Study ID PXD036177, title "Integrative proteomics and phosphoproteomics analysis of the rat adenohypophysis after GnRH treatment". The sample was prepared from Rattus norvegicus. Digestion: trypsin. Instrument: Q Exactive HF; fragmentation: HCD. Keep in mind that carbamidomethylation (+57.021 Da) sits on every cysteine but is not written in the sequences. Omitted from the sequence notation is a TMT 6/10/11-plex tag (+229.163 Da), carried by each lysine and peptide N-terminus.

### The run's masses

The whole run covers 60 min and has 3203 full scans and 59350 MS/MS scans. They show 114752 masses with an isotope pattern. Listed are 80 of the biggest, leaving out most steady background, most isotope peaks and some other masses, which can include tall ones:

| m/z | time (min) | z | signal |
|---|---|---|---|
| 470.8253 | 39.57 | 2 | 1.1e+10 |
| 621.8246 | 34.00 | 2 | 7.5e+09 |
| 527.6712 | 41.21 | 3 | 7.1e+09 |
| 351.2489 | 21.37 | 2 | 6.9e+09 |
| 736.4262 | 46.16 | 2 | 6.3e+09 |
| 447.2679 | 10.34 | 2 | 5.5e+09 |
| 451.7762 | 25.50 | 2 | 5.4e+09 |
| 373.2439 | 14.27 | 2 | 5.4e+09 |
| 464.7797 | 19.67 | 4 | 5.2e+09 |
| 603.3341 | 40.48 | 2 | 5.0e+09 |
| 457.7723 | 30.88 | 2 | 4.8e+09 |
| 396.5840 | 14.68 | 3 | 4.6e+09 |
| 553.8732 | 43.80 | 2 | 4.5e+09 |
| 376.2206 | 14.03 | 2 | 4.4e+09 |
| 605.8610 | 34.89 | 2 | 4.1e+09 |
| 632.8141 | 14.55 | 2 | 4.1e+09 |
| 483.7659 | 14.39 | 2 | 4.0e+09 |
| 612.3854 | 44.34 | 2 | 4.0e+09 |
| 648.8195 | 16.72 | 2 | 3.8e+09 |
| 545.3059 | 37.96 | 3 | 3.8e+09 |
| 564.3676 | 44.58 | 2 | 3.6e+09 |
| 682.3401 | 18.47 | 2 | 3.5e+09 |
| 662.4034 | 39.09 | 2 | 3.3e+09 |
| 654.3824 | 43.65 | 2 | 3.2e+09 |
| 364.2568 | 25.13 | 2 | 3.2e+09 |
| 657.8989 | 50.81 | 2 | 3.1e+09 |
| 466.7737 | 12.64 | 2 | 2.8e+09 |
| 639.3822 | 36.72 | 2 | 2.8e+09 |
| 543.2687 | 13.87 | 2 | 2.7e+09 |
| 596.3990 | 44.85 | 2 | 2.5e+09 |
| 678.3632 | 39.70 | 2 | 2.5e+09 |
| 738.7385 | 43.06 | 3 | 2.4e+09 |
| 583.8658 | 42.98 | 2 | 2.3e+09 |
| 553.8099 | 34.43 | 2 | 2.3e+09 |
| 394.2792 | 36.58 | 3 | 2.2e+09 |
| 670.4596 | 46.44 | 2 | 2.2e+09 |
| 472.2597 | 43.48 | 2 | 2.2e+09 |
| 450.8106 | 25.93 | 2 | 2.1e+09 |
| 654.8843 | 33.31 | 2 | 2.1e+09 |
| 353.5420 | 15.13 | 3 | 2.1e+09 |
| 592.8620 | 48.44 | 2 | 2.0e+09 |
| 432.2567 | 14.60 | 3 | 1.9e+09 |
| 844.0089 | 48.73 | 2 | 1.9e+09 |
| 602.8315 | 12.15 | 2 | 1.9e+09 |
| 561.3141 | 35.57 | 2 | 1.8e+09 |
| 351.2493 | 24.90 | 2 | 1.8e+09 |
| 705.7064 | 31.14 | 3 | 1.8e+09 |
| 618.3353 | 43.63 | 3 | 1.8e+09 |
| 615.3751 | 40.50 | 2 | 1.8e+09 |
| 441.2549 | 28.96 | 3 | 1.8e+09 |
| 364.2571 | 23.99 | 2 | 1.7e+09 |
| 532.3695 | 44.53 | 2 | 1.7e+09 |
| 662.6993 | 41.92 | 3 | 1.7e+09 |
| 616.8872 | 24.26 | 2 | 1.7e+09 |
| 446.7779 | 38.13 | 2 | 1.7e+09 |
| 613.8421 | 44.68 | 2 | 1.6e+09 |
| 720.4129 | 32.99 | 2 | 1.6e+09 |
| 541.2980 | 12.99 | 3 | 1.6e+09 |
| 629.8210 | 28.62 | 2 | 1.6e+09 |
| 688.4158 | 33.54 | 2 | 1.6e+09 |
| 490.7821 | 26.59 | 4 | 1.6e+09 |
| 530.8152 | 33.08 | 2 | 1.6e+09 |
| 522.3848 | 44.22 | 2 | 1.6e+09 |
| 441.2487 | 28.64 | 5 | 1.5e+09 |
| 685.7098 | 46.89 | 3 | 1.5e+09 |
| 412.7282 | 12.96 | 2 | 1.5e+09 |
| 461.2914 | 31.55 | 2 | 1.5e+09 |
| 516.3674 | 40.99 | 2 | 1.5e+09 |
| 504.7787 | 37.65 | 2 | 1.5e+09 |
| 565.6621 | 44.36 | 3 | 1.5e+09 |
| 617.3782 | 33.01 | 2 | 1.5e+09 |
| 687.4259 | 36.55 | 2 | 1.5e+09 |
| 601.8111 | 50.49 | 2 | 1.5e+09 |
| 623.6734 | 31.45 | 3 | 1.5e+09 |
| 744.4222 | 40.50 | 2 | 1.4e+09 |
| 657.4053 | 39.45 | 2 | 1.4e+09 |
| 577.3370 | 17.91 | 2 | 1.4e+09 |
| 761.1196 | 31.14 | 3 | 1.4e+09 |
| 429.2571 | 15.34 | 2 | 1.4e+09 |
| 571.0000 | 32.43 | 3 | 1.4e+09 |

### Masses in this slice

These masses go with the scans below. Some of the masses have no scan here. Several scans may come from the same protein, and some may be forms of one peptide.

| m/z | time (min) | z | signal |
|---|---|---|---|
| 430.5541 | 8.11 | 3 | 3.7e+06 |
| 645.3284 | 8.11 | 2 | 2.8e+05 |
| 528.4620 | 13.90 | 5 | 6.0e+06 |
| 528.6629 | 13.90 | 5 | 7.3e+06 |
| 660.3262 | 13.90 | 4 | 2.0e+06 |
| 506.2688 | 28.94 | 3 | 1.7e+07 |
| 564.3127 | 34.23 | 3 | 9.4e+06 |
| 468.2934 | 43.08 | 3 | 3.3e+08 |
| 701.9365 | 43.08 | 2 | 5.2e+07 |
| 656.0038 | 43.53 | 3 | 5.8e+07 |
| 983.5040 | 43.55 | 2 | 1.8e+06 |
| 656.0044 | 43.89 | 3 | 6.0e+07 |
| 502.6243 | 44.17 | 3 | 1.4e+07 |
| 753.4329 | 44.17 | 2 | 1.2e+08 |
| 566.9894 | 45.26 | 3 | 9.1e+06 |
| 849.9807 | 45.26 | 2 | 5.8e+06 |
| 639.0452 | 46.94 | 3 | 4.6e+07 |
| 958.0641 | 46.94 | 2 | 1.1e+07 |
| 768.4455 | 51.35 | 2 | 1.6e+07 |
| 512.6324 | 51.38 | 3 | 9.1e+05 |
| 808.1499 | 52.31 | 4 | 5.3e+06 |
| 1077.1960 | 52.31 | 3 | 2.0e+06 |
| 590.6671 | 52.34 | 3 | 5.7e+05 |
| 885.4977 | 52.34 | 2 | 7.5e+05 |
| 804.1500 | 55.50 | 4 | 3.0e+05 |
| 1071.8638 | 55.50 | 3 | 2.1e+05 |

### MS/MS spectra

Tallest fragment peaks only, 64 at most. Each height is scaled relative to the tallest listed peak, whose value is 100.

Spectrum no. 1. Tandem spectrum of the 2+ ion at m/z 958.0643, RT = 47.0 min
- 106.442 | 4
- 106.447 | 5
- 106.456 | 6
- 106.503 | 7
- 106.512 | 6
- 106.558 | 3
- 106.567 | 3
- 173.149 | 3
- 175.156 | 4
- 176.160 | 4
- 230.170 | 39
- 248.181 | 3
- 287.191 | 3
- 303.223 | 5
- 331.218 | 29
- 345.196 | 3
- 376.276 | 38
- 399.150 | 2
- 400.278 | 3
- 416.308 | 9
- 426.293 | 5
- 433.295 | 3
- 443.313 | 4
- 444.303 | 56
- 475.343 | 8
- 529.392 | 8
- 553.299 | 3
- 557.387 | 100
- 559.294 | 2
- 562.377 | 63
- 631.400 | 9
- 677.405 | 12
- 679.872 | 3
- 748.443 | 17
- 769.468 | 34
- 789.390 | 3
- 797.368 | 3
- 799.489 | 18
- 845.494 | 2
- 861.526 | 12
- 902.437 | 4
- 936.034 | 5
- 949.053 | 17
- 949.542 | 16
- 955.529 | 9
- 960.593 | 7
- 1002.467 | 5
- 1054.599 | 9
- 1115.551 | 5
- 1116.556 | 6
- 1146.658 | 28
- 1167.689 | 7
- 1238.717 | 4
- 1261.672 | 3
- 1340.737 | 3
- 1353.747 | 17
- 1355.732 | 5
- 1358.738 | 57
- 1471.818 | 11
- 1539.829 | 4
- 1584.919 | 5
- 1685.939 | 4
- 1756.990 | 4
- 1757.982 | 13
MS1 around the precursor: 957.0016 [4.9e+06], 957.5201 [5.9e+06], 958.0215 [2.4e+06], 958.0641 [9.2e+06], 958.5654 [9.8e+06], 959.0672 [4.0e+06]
Candidate: TILPDGEVIADSVK, probability 99%
Protein: Alpha-1-inhibitor 3 (A1i3, P14046) (or a close relative)
What each peak is:
| m/z | ion |
|---|---|
| 376.276 | y1 |
| 475.343 | y2 |
| 562.377 | y3 |
| 677.405 | y4 |
| 748.443 | y5 |
| 861.526 | y6 |
| 960.593 | y7 |
| 1146.658 | y9 |
| 1358.738 | y11 |
| 679.872 | y11(2+) |
| 1471.818 | y12 |
| 1584.919 | y13 |
| 331.218 | b1 |
| 444.303 | b2 |
| 557.387 | b3 |
| 769.468 | b5 |
| 955.529 | b7 |
| 1054.599 | b8 |
| 1167.689 | b9 |
| 1238.717 | b10 |
| 1353.747 | b11 |
| 1340.737 | y11-H2O |
| 426.293 | b2-H2O |
| 303.223 | a1 |
| 416.308 | a2 |
| 529.392 | a3 |
| 949.053 | precursor-H2O(2+) |
| 949.542 | precursor-NH3(2+) |
| 399.150 | PDGE internal |
| 230.170 | whole tag |

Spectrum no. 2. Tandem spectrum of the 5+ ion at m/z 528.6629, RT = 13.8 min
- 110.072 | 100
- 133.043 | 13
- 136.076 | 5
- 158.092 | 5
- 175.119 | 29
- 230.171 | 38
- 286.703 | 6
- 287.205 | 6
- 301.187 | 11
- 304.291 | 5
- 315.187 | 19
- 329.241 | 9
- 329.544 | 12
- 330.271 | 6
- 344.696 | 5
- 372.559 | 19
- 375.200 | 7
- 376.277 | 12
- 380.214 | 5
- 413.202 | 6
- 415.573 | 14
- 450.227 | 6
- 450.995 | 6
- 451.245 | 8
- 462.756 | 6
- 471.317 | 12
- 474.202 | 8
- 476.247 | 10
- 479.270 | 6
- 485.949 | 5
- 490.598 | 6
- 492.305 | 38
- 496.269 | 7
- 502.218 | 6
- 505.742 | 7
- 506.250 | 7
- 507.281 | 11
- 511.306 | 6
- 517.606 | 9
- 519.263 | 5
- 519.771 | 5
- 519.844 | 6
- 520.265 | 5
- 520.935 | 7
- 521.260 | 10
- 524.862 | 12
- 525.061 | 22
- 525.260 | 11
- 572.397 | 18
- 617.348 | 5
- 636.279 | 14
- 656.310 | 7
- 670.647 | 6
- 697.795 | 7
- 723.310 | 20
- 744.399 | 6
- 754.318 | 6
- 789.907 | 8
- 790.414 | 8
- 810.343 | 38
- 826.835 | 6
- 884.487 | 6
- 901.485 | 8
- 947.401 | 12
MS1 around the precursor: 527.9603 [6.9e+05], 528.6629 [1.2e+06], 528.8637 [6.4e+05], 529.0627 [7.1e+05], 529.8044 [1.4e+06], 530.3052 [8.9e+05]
Candidate: VYHKEESSCIHSSCTAER selected as M+1, probability 99%
Protein: Alpha-1-inhibitor 3 (A1i3, P14046) (or a close relative)
What each peak is:
| m/z | ion |
|---|---|
| 175.119 | y1 |
| 375.200 | y3 |
| 476.247 | y4 |
| 636.279 | y5 |
| 723.310 | y6 |
| 810.343 | y7 |
| 947.401 | y8 |
| 474.202 | y8(2+) |
| 697.795 | y12(2+) |
| 826.835 | y14(2+) |
| 670.647 | y15(3+) |
| 329.241 | b1 |
| 492.305 | b2 |
| 315.187 | b3(2+) |
| 329.544 | b4(3+) |
| 372.559 | b5(3+) |
| 415.573 | b6(3+) |
| 789.907 | b9(2+) |
| 158.092 | y1-NH3 |
| 524.862 | precursor-H2O(5+) |
| 525.061 | precursor-NH3(5+) |
| 110.072 | imm H |
| 133.043 | imm C(cam) |
| 136.076 | imm Y |
| 230.171 | whole tag |
| 525.260 | precursor-NH3(5+) M+1 |
| 790.414 | b9(2+) M+1 |

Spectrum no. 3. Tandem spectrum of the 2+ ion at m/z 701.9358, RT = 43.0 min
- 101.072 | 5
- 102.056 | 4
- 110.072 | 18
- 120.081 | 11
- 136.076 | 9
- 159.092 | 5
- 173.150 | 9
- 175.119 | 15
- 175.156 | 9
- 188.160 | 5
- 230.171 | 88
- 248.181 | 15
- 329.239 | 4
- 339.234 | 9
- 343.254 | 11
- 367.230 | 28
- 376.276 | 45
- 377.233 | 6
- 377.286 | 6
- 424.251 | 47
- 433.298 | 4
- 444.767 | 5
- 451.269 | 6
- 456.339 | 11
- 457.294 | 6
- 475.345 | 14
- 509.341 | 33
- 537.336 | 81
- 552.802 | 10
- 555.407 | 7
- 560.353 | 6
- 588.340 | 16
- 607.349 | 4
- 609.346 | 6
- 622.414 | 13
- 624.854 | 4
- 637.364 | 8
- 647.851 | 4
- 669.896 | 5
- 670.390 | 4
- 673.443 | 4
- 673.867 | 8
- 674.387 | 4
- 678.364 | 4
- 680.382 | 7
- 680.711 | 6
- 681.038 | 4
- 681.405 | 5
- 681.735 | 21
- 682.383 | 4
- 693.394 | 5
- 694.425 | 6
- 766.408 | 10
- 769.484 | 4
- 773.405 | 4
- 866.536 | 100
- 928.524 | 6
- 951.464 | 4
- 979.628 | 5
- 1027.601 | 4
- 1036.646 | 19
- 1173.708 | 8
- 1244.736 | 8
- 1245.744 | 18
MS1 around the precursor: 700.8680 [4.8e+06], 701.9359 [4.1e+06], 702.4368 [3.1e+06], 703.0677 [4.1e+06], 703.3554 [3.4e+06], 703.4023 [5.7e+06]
Candidate: HGIPFFVK, probability 99%
Protein: Alpha-1-inhibitor 3 (A1i3, P14046) (or a close relative)
What each peak is:
| m/z | ion |
|---|---|
| 376.276 | y1 |
| 475.345 | y2 |
| 622.414 | y3 |
| 769.484 | y4 |
| 866.536 | y5 |
| 979.628 | y6 |
| 1036.646 | y7 |
| 367.230 | b1 |
| 424.251 | b2 |
| 537.336 | b3 |
| 928.524 | b6 |
| 1027.601 | b7 |
| 339.234 | a1 |
| 509.341 | a3 |
| 110.072 | imm H |
| 120.081 | imm F |
| 230.171 | whole tag |

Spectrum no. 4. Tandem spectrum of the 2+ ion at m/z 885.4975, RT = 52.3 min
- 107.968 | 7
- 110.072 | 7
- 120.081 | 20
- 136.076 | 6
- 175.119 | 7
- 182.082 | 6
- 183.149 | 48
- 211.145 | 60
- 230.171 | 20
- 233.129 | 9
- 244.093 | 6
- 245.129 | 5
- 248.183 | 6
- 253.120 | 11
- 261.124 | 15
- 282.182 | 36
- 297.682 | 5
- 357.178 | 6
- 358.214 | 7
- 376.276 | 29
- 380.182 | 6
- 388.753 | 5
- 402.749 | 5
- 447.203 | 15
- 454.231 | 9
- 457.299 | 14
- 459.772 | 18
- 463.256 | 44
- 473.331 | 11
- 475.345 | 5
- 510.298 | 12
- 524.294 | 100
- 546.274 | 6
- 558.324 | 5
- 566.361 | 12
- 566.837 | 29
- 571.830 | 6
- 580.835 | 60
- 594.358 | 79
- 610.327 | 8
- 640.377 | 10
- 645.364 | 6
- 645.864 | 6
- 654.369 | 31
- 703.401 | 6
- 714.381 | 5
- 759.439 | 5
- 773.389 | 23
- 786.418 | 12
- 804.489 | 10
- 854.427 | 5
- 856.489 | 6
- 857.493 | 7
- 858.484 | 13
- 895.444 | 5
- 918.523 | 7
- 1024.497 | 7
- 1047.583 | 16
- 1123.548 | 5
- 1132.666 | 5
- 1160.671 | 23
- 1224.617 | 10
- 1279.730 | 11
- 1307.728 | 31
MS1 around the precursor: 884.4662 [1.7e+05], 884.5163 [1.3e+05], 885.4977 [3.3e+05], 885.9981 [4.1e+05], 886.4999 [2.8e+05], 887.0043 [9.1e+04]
Candidate: NLHPLNELFPLAY, probability 99%
Protein: Alpha-1-inhibitor 3 (A1i3, P14046) (or a close relative)
What each peak is:
| m/z | ion |
|---|---|
| 182.082 | y1 |
| 253.120 | y2 |
| 463.256 | y4 |
| 610.327 | y5 |
| 457.299 | b2 |
| 594.358 | b3 |
| 804.489 | b5 |
| 459.772 | b6(2+) |
| 1047.583 | b7 |
| 524.294 | b7(2+) |
| 1160.671 | b8 |
| 580.835 | b8(2+) |
| 1307.728 | b9 |
| 654.369 | b9(2+) |
| 759.439 | b11(2+) |
| 571.830 | b8-H2O(2+) |
| 645.364 | b9-H2O(2+) |
| 645.864 | b9-NH3(2+) |
| 566.361 | a3 |
| 1132.666 | a8 |
| 1279.730 | a9 |
| 183.149 | PL-CO internal |
| 211.145 | PL internal |
| 244.093 | NE internal |
| 245.129 | FP internal |
| 282.182 | PLA internal |
| 357.178 | LNE internal |
| 358.214 | LFP internal |
| 454.231 | PLNE internal |
| 714.381 | PLNELF internal |
| 110.072 | imm H |
| 120.081 | imm F |
| 136.076 | imm Y |
| 230.171 | whole tag |

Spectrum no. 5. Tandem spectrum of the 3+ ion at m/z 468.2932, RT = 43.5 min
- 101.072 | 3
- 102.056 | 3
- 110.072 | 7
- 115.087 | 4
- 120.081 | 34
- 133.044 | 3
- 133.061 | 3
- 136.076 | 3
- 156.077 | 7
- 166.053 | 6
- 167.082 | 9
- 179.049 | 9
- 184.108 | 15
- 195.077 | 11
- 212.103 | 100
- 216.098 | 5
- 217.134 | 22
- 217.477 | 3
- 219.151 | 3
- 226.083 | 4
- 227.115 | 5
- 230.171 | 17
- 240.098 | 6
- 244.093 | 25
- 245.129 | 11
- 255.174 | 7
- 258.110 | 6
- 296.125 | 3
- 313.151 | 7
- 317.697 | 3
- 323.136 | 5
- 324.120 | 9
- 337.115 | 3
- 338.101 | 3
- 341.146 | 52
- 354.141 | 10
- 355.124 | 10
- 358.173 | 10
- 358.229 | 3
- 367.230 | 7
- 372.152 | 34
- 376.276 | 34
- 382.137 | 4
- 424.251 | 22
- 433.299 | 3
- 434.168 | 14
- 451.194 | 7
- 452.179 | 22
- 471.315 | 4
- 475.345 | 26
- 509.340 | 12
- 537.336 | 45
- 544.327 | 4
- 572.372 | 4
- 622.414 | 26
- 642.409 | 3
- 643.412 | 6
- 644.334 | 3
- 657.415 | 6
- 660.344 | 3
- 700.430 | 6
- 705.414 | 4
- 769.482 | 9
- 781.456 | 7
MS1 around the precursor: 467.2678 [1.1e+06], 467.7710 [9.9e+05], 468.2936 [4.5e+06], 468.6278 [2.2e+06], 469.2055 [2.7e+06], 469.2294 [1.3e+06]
Same neutral mass as scan 3, at another charge and at about the same time. The peaks in common include that scan's b1, b2, b3, y1, y2, y3 and y4.
Candidate: HGIPFFVK, probability 99%
Protein: Alpha-1-inhibitor 3 (A1i3, P14046) (or a close relative)
What each peak is:
| m/z | ion |
|---|---|
| 376.276 | y1 |
| 475.345 | y2 |
| 622.414 | y3 |
| 769.482 | y4 |
| 367.230 | b1 |
| 424.251 | b2 |
| 537.336 | b3 |
| 317.697 | b4(2+) |
| 781.456 | b5 |
| 509.340 | a3 |
| 110.072 | imm H |
| 120.081 | imm F |
| 230.171 | whole tag |

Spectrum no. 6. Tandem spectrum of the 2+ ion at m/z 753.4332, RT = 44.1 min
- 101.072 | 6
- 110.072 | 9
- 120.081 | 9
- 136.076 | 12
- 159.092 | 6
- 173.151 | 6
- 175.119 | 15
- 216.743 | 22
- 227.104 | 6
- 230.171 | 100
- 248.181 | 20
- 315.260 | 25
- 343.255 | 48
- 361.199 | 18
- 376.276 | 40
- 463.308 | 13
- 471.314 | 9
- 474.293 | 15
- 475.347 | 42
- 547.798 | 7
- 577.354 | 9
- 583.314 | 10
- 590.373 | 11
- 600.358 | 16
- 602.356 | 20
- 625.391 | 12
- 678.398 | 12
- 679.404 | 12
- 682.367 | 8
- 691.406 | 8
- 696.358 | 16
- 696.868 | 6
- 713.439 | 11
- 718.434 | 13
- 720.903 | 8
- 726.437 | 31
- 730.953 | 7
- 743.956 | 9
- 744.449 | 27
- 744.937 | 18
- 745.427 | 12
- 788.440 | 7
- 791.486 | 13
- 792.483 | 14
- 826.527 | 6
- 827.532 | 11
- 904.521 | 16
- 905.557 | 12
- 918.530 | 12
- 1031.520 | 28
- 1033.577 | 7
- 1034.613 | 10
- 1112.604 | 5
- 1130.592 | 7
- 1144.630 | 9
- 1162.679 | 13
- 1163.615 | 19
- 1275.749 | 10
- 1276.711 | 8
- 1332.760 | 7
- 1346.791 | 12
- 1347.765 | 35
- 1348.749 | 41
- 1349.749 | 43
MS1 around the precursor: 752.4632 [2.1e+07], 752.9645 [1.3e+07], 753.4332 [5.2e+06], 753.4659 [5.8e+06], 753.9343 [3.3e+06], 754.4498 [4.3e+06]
Candidate: IMQWQDVK, probability 99%
Protein: Alpha-1-inhibitor 3 (A1i3, P14046) (or a close relative)
What each peak is:
| m/z | ion |
|---|---|
| 376.276 | y1 |
| 475.347 | y2 |
| 590.373 | y3 |
| 718.434 | y4 |
| 904.521 | y5 |
| 1163.615 | y7 |
| 343.255 | b1 |
| 474.293 | b2 |
| 602.356 | b3 |
| 788.440 | b4 |
| 1031.520 | b6 |
| 1130.592 | b7 |
| 315.260 | a1 |
| 101.072 | imm Q |
| 159.092 | imm W |
| 230.171 | whole tag |
Probably co-isolated: LQEILTNSK (2+, m/z 752.46): y2 463.308, b2 471.314, y3 577.354, b3 600.358, y4 678.398, b4 713.439, y5 791.486, b5 826.527

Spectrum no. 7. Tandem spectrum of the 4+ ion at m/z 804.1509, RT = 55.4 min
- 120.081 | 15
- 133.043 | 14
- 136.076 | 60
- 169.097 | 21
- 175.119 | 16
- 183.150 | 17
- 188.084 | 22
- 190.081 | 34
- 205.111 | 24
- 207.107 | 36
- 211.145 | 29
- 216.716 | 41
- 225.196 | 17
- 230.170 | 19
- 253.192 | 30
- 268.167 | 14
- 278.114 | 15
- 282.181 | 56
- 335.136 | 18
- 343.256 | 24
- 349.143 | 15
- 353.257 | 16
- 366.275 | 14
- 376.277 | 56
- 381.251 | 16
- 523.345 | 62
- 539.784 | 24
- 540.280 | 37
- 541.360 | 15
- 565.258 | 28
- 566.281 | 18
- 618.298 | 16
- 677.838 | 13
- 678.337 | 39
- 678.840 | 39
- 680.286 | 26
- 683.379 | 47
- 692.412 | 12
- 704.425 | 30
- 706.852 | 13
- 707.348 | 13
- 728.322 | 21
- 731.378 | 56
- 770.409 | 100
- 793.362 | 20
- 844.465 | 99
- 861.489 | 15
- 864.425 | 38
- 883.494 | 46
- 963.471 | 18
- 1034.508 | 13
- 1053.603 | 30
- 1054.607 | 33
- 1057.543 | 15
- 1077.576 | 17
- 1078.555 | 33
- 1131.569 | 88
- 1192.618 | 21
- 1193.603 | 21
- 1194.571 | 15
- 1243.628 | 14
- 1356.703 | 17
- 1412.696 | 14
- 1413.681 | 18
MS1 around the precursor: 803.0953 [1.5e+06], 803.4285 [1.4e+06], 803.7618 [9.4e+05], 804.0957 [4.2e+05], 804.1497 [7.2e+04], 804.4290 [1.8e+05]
Candidate: LPTYCNTDYDMVPLAVPAVALDSSTDR, probability 90%
Protein: Alpha-1-inhibitor 3 (A1i3, P14046)
What each peak is:
| m/z | ion |
|---|---|
| 175.119 | y1 |
| 565.258 | y5 |
| 680.286 | y6 |
| 793.362 | y7 |
| 963.471 | y9 |
| 1034.508 | y10 |
| 1131.569 | y11 |
| 566.281 | y11(2+) |
| 343.256 | b1 |
| 541.360 | b3 |
| 704.425 | b4 |
| 1194.571 | b8 |
| 523.345 | b3-H2O |
| 268.167 | AVP internal |
| 282.181 | PLA internal |
| 381.251 | VPLA internal |
| 133.043 | imm C(cam) |
| 136.076 | imm Y |
| 230.170 | whole tag |

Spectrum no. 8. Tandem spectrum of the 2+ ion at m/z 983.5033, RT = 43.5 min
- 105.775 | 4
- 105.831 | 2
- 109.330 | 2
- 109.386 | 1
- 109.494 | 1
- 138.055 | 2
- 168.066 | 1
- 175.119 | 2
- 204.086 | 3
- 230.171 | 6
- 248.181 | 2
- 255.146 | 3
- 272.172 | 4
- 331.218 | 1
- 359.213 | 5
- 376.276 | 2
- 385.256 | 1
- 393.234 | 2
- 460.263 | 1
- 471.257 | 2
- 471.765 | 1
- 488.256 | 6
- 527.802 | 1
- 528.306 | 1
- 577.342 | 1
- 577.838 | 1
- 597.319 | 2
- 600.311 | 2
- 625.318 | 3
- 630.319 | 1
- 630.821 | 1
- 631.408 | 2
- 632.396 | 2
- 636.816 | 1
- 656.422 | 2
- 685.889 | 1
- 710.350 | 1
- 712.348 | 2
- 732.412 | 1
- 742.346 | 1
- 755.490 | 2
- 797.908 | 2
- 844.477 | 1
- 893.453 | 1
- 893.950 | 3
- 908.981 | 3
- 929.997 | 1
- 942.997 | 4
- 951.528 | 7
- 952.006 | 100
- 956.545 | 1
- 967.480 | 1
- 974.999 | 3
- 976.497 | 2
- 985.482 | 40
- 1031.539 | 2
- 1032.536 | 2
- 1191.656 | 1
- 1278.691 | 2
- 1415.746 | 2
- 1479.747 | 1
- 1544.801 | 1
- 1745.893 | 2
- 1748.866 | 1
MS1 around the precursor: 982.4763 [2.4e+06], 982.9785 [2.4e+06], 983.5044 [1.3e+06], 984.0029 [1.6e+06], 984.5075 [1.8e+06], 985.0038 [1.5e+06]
Candidate: EEHSFTVM[+15.9949]EFVLPR, probability 90%
Protein: Alpha-1-inhibitor 3 (A1i3, P14046) (or a close relative)
What each peak is:
| m/z | ion |
|---|---|
| 175.119 | y1 |
| 272.172 | y2 |
| 385.256 | y3 |
| 359.213 | b1 |
| 488.256 | b2 |
| 625.318 | b3 |
| 712.348 | b4 |
| 255.146 | y2-NH3 |
| 331.218 | a1 |
| 460.263 | a2 |
| 597.319 | a3 |
| 230.171 | whole tag |

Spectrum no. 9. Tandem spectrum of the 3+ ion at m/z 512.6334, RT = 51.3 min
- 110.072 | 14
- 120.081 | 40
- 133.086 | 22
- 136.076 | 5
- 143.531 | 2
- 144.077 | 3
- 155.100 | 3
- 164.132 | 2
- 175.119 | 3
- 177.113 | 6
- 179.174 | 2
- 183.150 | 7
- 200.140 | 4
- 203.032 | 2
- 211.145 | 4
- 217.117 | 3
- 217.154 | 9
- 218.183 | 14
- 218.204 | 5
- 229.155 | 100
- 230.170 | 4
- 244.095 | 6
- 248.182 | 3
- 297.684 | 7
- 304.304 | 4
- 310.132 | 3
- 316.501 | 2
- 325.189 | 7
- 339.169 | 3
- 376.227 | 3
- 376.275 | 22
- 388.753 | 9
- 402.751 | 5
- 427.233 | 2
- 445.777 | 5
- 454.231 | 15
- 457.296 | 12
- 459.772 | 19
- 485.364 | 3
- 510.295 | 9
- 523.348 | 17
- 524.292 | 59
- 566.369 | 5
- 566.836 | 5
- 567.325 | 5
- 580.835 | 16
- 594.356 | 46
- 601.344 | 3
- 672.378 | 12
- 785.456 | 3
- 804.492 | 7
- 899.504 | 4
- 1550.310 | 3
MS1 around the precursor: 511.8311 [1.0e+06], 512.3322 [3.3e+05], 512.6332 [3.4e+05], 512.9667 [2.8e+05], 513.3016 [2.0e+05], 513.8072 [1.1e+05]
Compared with scan 4, this peptide measures about 234.10 Da lighter. The peaks in common include scan 4's b2, b3, b5, b6(2+), b7(2+) and b8(2+). Moved by the same mass: scan 4's y4 to 229.155 (y2 here), y5 to 376.227 (y3 here).
Candidate: NLHPLNELFPL, probability 99%
Protein: Alpha-1-inhibitor 3 (A1i3, P14046) (or a close relative)
What each peak is:
| m/z | ion |
|---|---|
| 229.155 | y2 |
| 376.227 | y3 |
| 457.296 | b2 |
| 594.356 | b3 |
| 297.684 | b3(2+) |
| 804.492 | b5 |
| 402.751 | b5(2+) |
| 459.772 | b6(2+) |
| 524.292 | b7(2+) |
| 580.835 | b8(2+) |
| 211.145 | y2-H2O |
| 244.095 | NE internal |
| 325.189 | PLN internal |
| 454.231 | PLNE internal |
| 110.072 | imm H |
| 120.081 | imm F |
| 230.170 | whole tag |

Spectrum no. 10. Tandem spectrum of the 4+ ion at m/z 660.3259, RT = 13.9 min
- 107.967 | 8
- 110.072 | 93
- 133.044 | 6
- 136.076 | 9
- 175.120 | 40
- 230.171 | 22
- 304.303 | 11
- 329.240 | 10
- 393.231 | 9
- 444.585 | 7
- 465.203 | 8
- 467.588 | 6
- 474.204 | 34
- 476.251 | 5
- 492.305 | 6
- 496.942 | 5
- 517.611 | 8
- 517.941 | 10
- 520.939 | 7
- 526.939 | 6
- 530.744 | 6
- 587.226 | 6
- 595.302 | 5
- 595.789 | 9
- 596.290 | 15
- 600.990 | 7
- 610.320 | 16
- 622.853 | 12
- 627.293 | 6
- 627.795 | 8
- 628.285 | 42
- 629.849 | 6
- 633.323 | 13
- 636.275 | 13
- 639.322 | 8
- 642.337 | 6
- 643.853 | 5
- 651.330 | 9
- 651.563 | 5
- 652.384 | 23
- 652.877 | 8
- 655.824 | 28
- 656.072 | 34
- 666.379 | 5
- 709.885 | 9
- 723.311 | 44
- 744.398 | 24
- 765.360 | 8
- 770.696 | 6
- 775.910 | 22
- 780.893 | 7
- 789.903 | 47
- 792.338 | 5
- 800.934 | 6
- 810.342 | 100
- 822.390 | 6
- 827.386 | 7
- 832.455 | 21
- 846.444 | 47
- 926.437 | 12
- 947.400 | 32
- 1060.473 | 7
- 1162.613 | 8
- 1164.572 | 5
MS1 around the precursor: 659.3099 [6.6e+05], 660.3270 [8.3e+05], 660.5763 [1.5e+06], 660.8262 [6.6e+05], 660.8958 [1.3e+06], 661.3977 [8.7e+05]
Candidate: VYHKEESSCIHSSCTAER, probability 99%
Protein: Alpha-1-inhibitor 3 (A1i3, P14046) (or a close relative)
What each peak is:
| m/z | ion |
|---|---|
| 175.120 | y1 |
| 476.251 | y4 |
| 636.275 | y5 |
| 723.311 | y6 |
| 810.342 | y7 |
| 947.400 | y8 |
| 474.204 | y8(2+) |
| 1060.473 | y9 |
| 530.744 | y9(2+) |
| 770.696 | y17(3+) |
| 329.240 | b1 |
| 492.305 | b2 |
| 622.853 | b6(2+) |
| 666.379 | b7(2+) |
| 444.585 | b7(3+) |
| 709.885 | b8(2+) |
| 789.903 | b9(2+) |
| 526.939 | b9(3+) |
| 846.444 | b10(2+) |
| 610.320 | b11(3+) |
| 639.322 | b12(3+) |
| 792.338 | y7-H2O |
| 465.203 | y8-H2O(2+) |
| 780.893 | b9-H2O(2+) |
| 655.824 | precursor-H2O(4+) |
| 656.072 | precursor-NH3(4+) |
| 110.072 | imm H |
| 133.044 | imm C(cam) |
| 136.076 | imm Y |
| 230.171 | whole tag |

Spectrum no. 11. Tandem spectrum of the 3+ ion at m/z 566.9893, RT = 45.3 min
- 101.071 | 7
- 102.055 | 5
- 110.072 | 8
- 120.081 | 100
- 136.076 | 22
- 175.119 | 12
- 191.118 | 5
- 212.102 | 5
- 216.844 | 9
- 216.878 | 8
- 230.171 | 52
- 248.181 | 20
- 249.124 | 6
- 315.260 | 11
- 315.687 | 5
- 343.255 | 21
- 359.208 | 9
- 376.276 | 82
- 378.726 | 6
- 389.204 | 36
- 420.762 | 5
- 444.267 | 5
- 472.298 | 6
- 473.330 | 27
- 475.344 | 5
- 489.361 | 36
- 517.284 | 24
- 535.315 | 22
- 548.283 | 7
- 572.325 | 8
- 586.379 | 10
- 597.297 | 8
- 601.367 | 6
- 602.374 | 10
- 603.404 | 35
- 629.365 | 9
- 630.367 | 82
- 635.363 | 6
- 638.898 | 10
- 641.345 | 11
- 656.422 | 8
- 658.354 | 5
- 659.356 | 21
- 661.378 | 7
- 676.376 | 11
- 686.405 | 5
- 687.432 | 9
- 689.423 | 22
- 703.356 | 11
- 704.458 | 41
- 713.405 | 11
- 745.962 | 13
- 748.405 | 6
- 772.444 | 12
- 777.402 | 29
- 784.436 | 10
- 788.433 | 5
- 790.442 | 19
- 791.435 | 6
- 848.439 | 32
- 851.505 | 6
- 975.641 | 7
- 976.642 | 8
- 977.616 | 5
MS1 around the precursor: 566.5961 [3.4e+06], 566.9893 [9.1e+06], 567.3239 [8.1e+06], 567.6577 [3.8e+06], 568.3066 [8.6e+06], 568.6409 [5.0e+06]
Candidate: ETGLM[+15.9949]AFTNLK, probability 99%
Protein: Alpha-1-inhibitor 3 (A1i3, P14046)
What each peak is:
| m/z | ion |
|---|---|
| 376.276 | y1 |
| 489.361 | y2 |
| 603.404 | y3 |
| 704.458 | y4 |
| 517.284 | b3 |
| 630.367 | b4 |
| 777.402 | b5 |
| 848.439 | b6 |
| 586.379 | y3-NH3 |
| 687.432 | y4-NH3 |
| 713.405 | b5-CH4SO |
| 602.374 | a4 |
| 249.124 | FT internal |
| 102.055 | imm E |
| 120.081 | imm F |
| 230.171 | whole tag |

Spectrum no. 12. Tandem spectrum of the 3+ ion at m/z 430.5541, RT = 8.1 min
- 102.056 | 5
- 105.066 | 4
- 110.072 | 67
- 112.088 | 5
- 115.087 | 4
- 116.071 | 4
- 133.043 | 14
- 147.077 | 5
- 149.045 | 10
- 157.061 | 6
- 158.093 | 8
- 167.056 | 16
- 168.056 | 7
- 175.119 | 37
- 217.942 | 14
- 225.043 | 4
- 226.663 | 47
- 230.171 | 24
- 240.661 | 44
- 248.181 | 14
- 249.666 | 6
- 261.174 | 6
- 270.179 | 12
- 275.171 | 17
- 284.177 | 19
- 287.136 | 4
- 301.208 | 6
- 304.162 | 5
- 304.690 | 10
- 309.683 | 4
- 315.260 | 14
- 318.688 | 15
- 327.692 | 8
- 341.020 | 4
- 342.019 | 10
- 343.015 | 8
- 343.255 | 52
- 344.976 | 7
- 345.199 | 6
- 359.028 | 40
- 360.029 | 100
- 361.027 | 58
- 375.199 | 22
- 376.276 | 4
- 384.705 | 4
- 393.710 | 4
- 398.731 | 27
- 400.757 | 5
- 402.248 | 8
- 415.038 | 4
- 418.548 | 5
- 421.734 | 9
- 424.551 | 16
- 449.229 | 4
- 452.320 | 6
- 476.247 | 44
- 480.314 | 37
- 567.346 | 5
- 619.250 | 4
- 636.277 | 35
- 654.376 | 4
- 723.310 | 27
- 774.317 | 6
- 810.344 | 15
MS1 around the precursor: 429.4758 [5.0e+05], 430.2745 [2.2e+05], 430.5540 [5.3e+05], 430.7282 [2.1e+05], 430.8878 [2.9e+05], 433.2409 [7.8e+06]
Relative to scan 10, this peptide measures about 1348.63 Da lighter. Shared peaks include scan 10's y1, y4, y5, y6 and y7.
Candidate: IHSSCTAER, probability 99%
Protein: Alpha-1-inhibitor 3 (A1i3, P14046) (or a close relative)
What each peak is:
| m/z | ion |
|---|---|
| 175.119 | y1 |
| 304.162 | y2 |
| 375.199 | y3 |
| 476.247 | y4 |
| 636.277 | y5 |
| 723.310 | y6 |
| 810.344 | y7 |
| 343.255 | b1 |
| 480.314 | b2 |
| 240.661 | b2(2+) |
| 567.346 | b3 |
| 284.177 | b3(2+) |
| 654.376 | b4 |
| 327.692 | b4(2+) |
| 158.093 | y1-NH3 |
| 287.136 | y2-NH3 |
| 619.250 | y5-NH3 |
| 275.171 | b3-H2O(2+) |
| 318.688 | b4-H2O(2+) |
| 449.229 | b6-H2O(2+) |
| 315.260 | a1 |
| 452.320 | a2 |
| 424.551 | precursor-H2O(3+) |
| 102.056 | imm E |
| 110.072 | imm H |
| 112.088 | imm R-NH3 |
| 133.043 | imm C(cam) |
| 230.171 | whole tag |

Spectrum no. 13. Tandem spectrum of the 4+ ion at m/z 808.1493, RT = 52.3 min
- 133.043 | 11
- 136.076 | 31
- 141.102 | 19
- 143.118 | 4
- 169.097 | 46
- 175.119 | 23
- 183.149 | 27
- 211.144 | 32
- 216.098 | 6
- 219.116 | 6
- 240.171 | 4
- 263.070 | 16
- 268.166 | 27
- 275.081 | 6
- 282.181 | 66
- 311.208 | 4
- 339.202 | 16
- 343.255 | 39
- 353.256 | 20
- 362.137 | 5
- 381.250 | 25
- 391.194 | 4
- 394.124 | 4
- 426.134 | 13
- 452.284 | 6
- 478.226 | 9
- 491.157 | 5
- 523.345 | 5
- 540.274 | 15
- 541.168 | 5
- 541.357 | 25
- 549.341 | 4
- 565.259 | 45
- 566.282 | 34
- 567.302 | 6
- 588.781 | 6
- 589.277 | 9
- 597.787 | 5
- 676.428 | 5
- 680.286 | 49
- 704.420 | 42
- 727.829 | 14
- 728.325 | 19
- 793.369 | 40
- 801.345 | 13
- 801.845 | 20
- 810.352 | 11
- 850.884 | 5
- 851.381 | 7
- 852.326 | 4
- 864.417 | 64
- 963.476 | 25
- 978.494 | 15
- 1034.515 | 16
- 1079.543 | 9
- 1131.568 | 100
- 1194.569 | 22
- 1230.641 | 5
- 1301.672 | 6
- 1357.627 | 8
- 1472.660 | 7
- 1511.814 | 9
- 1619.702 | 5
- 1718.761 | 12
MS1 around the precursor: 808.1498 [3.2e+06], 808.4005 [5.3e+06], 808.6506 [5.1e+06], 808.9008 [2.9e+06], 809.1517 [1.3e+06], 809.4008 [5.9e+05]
Relative to scan 7, the neutral mass is about 15.99 Da heavier. Recurring here: scan 7's y1, y5, y6, y7, y9, y10, y11 and y11(2+).
Candidate: LPTYCNTDYDM[+15.9949]VPLAVPAVALDSSTDR, probability 99%
Protein: Alpha-1-inhibitor 3 (A1i3, P14046)
What each peak is:
| m/z | ion |
|---|---|
| 175.119 | y1 |
| 391.194 | y3 |
| 478.226 | y4 |
| 565.259 | y5 |
| 680.286 | y6 |
| 793.369 | y7 |
| 963.476 | y9 |
| 1034.515 | y10 |
| 1131.568 | y11 |
| 566.282 | y11(2+) |
| 1230.641 | y12 |
| 1301.672 | y13 |
| 1511.814 | y15 |
| 343.255 | b1 |
| 541.357 | b3 |
| 704.420 | b4 |
| 978.494 | b6 |
| 1079.543 | b7 |
| 1194.569 | b8 |
| 1357.627 | b9 |
| 1472.660 | b10 |
| 1619.702 | b11 |
| 1718.761 | b12 |
| 523.345 | b3-H2O |
| 676.428 | a4 |
| 141.102 | PA-CO internal |
| 169.097 | PA internal |
| 183.149 | PL-CO internal |
| 211.144 | PL internal |
| 216.098 | NT internal |
| 263.070 | DM[+15.9949] internal |
| 268.166 | AVP internal |
| 275.081 | CN internal |
| 282.181 | PLA internal |
| 339.202 | AVPA internal |
| 362.137 | DM[+15.9949]V internal |
| 381.250 | VPLA internal |
| 394.124 | DYD internal |
| 426.134 | YDM[+15.9949] internal |
| 452.284 | PAVAL internal |
| 491.157 | CNTD internal |
| 549.341 | PLAVPA internal |
| 133.043 | imm C(cam) |
| 136.076 | imm Y |

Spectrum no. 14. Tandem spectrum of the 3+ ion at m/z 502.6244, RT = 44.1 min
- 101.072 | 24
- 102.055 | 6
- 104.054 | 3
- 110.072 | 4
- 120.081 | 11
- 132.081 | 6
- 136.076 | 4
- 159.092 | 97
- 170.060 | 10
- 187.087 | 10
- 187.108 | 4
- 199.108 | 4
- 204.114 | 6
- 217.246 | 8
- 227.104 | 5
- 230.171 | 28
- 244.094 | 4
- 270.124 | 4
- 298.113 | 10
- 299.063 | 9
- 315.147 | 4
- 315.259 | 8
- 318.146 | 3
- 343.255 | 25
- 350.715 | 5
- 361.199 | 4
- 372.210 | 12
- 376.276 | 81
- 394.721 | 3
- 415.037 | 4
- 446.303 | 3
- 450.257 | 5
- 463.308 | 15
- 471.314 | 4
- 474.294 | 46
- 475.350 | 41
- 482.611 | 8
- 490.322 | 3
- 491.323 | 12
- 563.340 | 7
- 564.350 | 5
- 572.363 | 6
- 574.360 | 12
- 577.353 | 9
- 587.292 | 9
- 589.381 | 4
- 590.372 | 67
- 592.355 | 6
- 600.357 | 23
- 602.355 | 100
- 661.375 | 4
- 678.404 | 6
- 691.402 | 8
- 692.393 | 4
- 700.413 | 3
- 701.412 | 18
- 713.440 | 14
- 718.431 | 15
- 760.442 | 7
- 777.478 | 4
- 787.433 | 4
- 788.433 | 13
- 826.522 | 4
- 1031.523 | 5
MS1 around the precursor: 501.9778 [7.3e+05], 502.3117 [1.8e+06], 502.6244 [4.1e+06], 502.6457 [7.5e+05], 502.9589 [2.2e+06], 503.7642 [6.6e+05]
Same neutral mass as scan 6, in a different charge state and at about the same time. Recurring here: that scan's b2, b3, b4, b6, y1, y2, y3 and y4.
Candidate: IMQWQDVK, probability 99%
Protein: Alpha-1-inhibitor 3 (A1i3, P14046) (or a close relative)
What each peak is:
| m/z | ion |
|---|---|
| 376.276 | y1 |
| 475.350 | y2 |
| 590.372 | y3 |
| 718.431 | y4 |
| 343.255 | b1 |
| 474.294 | b2 |
| 602.355 | b3 |
| 788.433 | b4 |
| 1031.523 | b6 |
| 572.363 | y3-H2O |
| 350.715 | y4-H2O(2+) |
| 315.259 | a1 |
| 446.303 | a2 |
| 574.360 | a3 |
| 760.442 | a4 |
| 244.094 | QD internal |
| 315.147 | QW internal |
| 101.072 | imm Q |
| 104.054 | imm M |
| 159.092 | imm W |
| 230.171 | whole tag |
Probably co-isolated: LQEILTNSK (3+, m/z 501.98): y2 463.308, b2 471.314, y3 577.353, b3 600.357, y4 678.404, b4 713.440, b5 826.522

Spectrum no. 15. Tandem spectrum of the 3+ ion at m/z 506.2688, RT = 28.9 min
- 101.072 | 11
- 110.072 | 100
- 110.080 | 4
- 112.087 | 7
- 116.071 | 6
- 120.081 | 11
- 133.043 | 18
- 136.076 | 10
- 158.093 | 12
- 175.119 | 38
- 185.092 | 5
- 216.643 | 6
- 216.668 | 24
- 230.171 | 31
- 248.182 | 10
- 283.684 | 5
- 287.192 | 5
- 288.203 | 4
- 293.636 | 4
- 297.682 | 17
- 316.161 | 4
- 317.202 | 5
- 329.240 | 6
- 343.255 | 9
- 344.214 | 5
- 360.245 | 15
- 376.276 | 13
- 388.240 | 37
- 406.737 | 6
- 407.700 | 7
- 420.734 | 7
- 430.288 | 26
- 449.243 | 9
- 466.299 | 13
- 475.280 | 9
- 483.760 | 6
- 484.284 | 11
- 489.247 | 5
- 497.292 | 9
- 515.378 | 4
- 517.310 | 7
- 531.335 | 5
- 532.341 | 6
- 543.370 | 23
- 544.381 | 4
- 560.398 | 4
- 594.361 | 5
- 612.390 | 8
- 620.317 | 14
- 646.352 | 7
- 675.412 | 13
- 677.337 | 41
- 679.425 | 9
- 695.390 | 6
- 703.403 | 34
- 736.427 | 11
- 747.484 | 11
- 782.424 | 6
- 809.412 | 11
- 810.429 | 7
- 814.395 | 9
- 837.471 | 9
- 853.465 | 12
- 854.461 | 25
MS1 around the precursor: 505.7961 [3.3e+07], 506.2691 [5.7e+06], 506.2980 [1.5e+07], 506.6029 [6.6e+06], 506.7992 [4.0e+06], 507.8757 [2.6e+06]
Candidate: ISLCHGNPSFR, probability 99%
Protein: a variant or close relative of Alpha-1-inhibitor 3 (A1i3, P14046)
What each peak is:
| m/z | ion |
|---|---|
| 175.119 | y1 |
| 620.317 | y5 |
| 677.337 | y6 |
| 814.395 | y7 |
| 407.700 | y7(2+) |
| 343.255 | b1 |
| 430.288 | b2 |
| 543.370 | b3 |
| 703.403 | b4 |
| 420.734 | b5(2+) |
| 449.243 | b6(2+) |
| 158.093 | y1-NH3 |
| 489.247 | y4-NH3 |
| 515.378 | a3 |
| 185.092 | PS internal |
| 110.072 | imm H |
| 112.087 | imm R-NH3 |
| 120.081 | imm F |
| 133.043 | imm C(cam) |
| 230.171 | whole tag |

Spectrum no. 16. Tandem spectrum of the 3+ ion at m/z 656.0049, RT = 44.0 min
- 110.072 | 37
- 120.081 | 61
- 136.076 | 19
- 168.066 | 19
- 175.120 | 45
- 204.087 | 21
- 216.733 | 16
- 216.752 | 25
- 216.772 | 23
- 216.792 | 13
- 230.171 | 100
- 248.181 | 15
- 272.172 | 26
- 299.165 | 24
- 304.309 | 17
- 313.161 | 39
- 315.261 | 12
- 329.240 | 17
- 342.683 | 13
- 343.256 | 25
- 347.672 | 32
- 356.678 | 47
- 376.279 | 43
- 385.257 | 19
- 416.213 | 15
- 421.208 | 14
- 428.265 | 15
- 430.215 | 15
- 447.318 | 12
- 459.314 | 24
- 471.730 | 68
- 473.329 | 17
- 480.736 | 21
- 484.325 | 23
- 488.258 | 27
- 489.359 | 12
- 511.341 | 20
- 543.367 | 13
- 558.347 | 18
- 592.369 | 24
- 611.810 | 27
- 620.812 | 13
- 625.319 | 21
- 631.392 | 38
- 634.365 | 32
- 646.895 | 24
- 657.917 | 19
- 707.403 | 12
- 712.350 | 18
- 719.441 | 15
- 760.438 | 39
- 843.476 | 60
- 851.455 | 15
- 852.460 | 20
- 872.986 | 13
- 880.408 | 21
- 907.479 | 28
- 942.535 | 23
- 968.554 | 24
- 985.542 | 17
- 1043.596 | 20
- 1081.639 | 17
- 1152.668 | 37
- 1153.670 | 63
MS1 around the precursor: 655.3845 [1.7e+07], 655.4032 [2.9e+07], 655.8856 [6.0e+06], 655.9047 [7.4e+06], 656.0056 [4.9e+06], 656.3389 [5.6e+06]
Same neutral mass as scan 8, at another charge and at about the same time. Shared peaks include that scan's b2, b3, b4, y1, y2 and y3.
Candidate: EEHSFTVM[+15.9949]EFVLPR, probability 99%
Protein: Alpha-1-inhibitor 3 (A1i3, P14046) (or a close relative)
What each peak is:
| m/z | ion |
|---|---|
| 175.120 | y1 |
| 272.172 | y2 |
| 385.257 | y3 |
| 484.325 | y4 |
| 631.392 | y5 |
| 760.438 | y6 |
| 907.479 | y7 |
| 488.258 | b2 |
| 625.319 | b3 |
| 313.161 | b3(2+) |
| 712.350 | b4 |
| 356.678 | b4(2+) |
| 430.215 | b5(2+) |
| 480.736 | b6(2+) |
| 843.476 | y7-CH4SO |
| 1043.596 | y9-CH4SO |
| 347.672 | b4-H2O(2+) |
| 421.208 | b5-H2O(2+) |
| 471.730 | b6-H2O(2+) |
| 110.072 | imm H |
| 120.081 | imm F |
| 230.171 | whole tag |

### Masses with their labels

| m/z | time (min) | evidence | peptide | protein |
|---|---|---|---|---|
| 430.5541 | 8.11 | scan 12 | IHSSCTAER | A1i3 (or a close relative) |
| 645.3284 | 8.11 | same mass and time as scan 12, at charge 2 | IHSSCTAER | A1i3 (or a close relative) |
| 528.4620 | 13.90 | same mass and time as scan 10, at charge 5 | VYHKEESSCIHSSCTAER | A1i3 (or a close relative) |
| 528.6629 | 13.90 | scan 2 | VYHKEESSCIHSSCTAER selected as M+1 | A1i3 (or a close relative) |
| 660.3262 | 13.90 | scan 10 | VYHKEESSCIHSSCTAER | A1i3 (or a close relative) |
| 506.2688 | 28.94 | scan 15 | ISLCHGNPSFR | a variant or close relative of A1i3 |
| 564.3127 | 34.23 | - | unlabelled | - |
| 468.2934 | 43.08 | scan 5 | HGIPFFVK | A1i3 (or a close relative) |
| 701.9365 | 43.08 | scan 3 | HGIPFFVK | A1i3 (or a close relative) |
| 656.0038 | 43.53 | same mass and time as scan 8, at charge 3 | EEHSFTVM[+15.9949]EFVLPR | A1i3 (or a close relative) |
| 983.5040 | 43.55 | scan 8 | EEHSFTVM[+15.9949]EFVLPR | A1i3 (or a close relative) |
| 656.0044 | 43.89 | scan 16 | EEHSFTVM[+15.9949]EFVLPR | A1i3 (or a close relative) |
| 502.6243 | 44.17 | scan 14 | IMQWQDVK | A1i3 (or a close relative) |
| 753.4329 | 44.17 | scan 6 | IMQWQDVK | A1i3 (or a close relative) |
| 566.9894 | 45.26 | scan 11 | ETGLM[+15.9949]AFTNLK | A1i3 |
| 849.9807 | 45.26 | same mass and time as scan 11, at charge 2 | ETGLM[+15.9949]AFTNLK | A1i3 |
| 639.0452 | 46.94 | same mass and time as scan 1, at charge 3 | TILPDGEVIADSVK | A1i3 (or a close relative) |
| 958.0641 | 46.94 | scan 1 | TILPDGEVIADSVK | A1i3 (or a close relative) |
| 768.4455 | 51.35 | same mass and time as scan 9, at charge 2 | NLHPLNELFPL | A1i3 (or a close relative) |
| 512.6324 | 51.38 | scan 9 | NLHPLNELFPL | A1i3 (or a close relative) |
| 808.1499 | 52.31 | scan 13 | LPTYCNTDYDM[+15.9949]VPLAVPAVALDSSTDR | A1i3 |
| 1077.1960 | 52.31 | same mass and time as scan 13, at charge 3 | LPTYCNTDYDM[+15.9949]VPLAVPAVALDSSTDR | A1i3 |
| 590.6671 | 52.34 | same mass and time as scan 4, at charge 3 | NLHPLNELFPLAY | A1i3 (or a close relative) |
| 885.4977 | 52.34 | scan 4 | NLHPLNELFPLAY | A1i3 (or a close relative) |
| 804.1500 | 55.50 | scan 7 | LPTYCNTDYDMVPLAVPAVALDSSTDR | A1i3 |
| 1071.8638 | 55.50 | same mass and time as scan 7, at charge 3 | LPTYCNTDYDMVPLAVPAVALDSSTDR | A1i3 |

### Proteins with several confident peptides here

- Scans 1, 2, 3, 4, 5, 6, 7, 8, 9, 10, 11, 12, 13, 14, 15 and 16: 11 peptides of Alpha-1-inhibitor 3 (A1i3, P14046) or of its close relatives.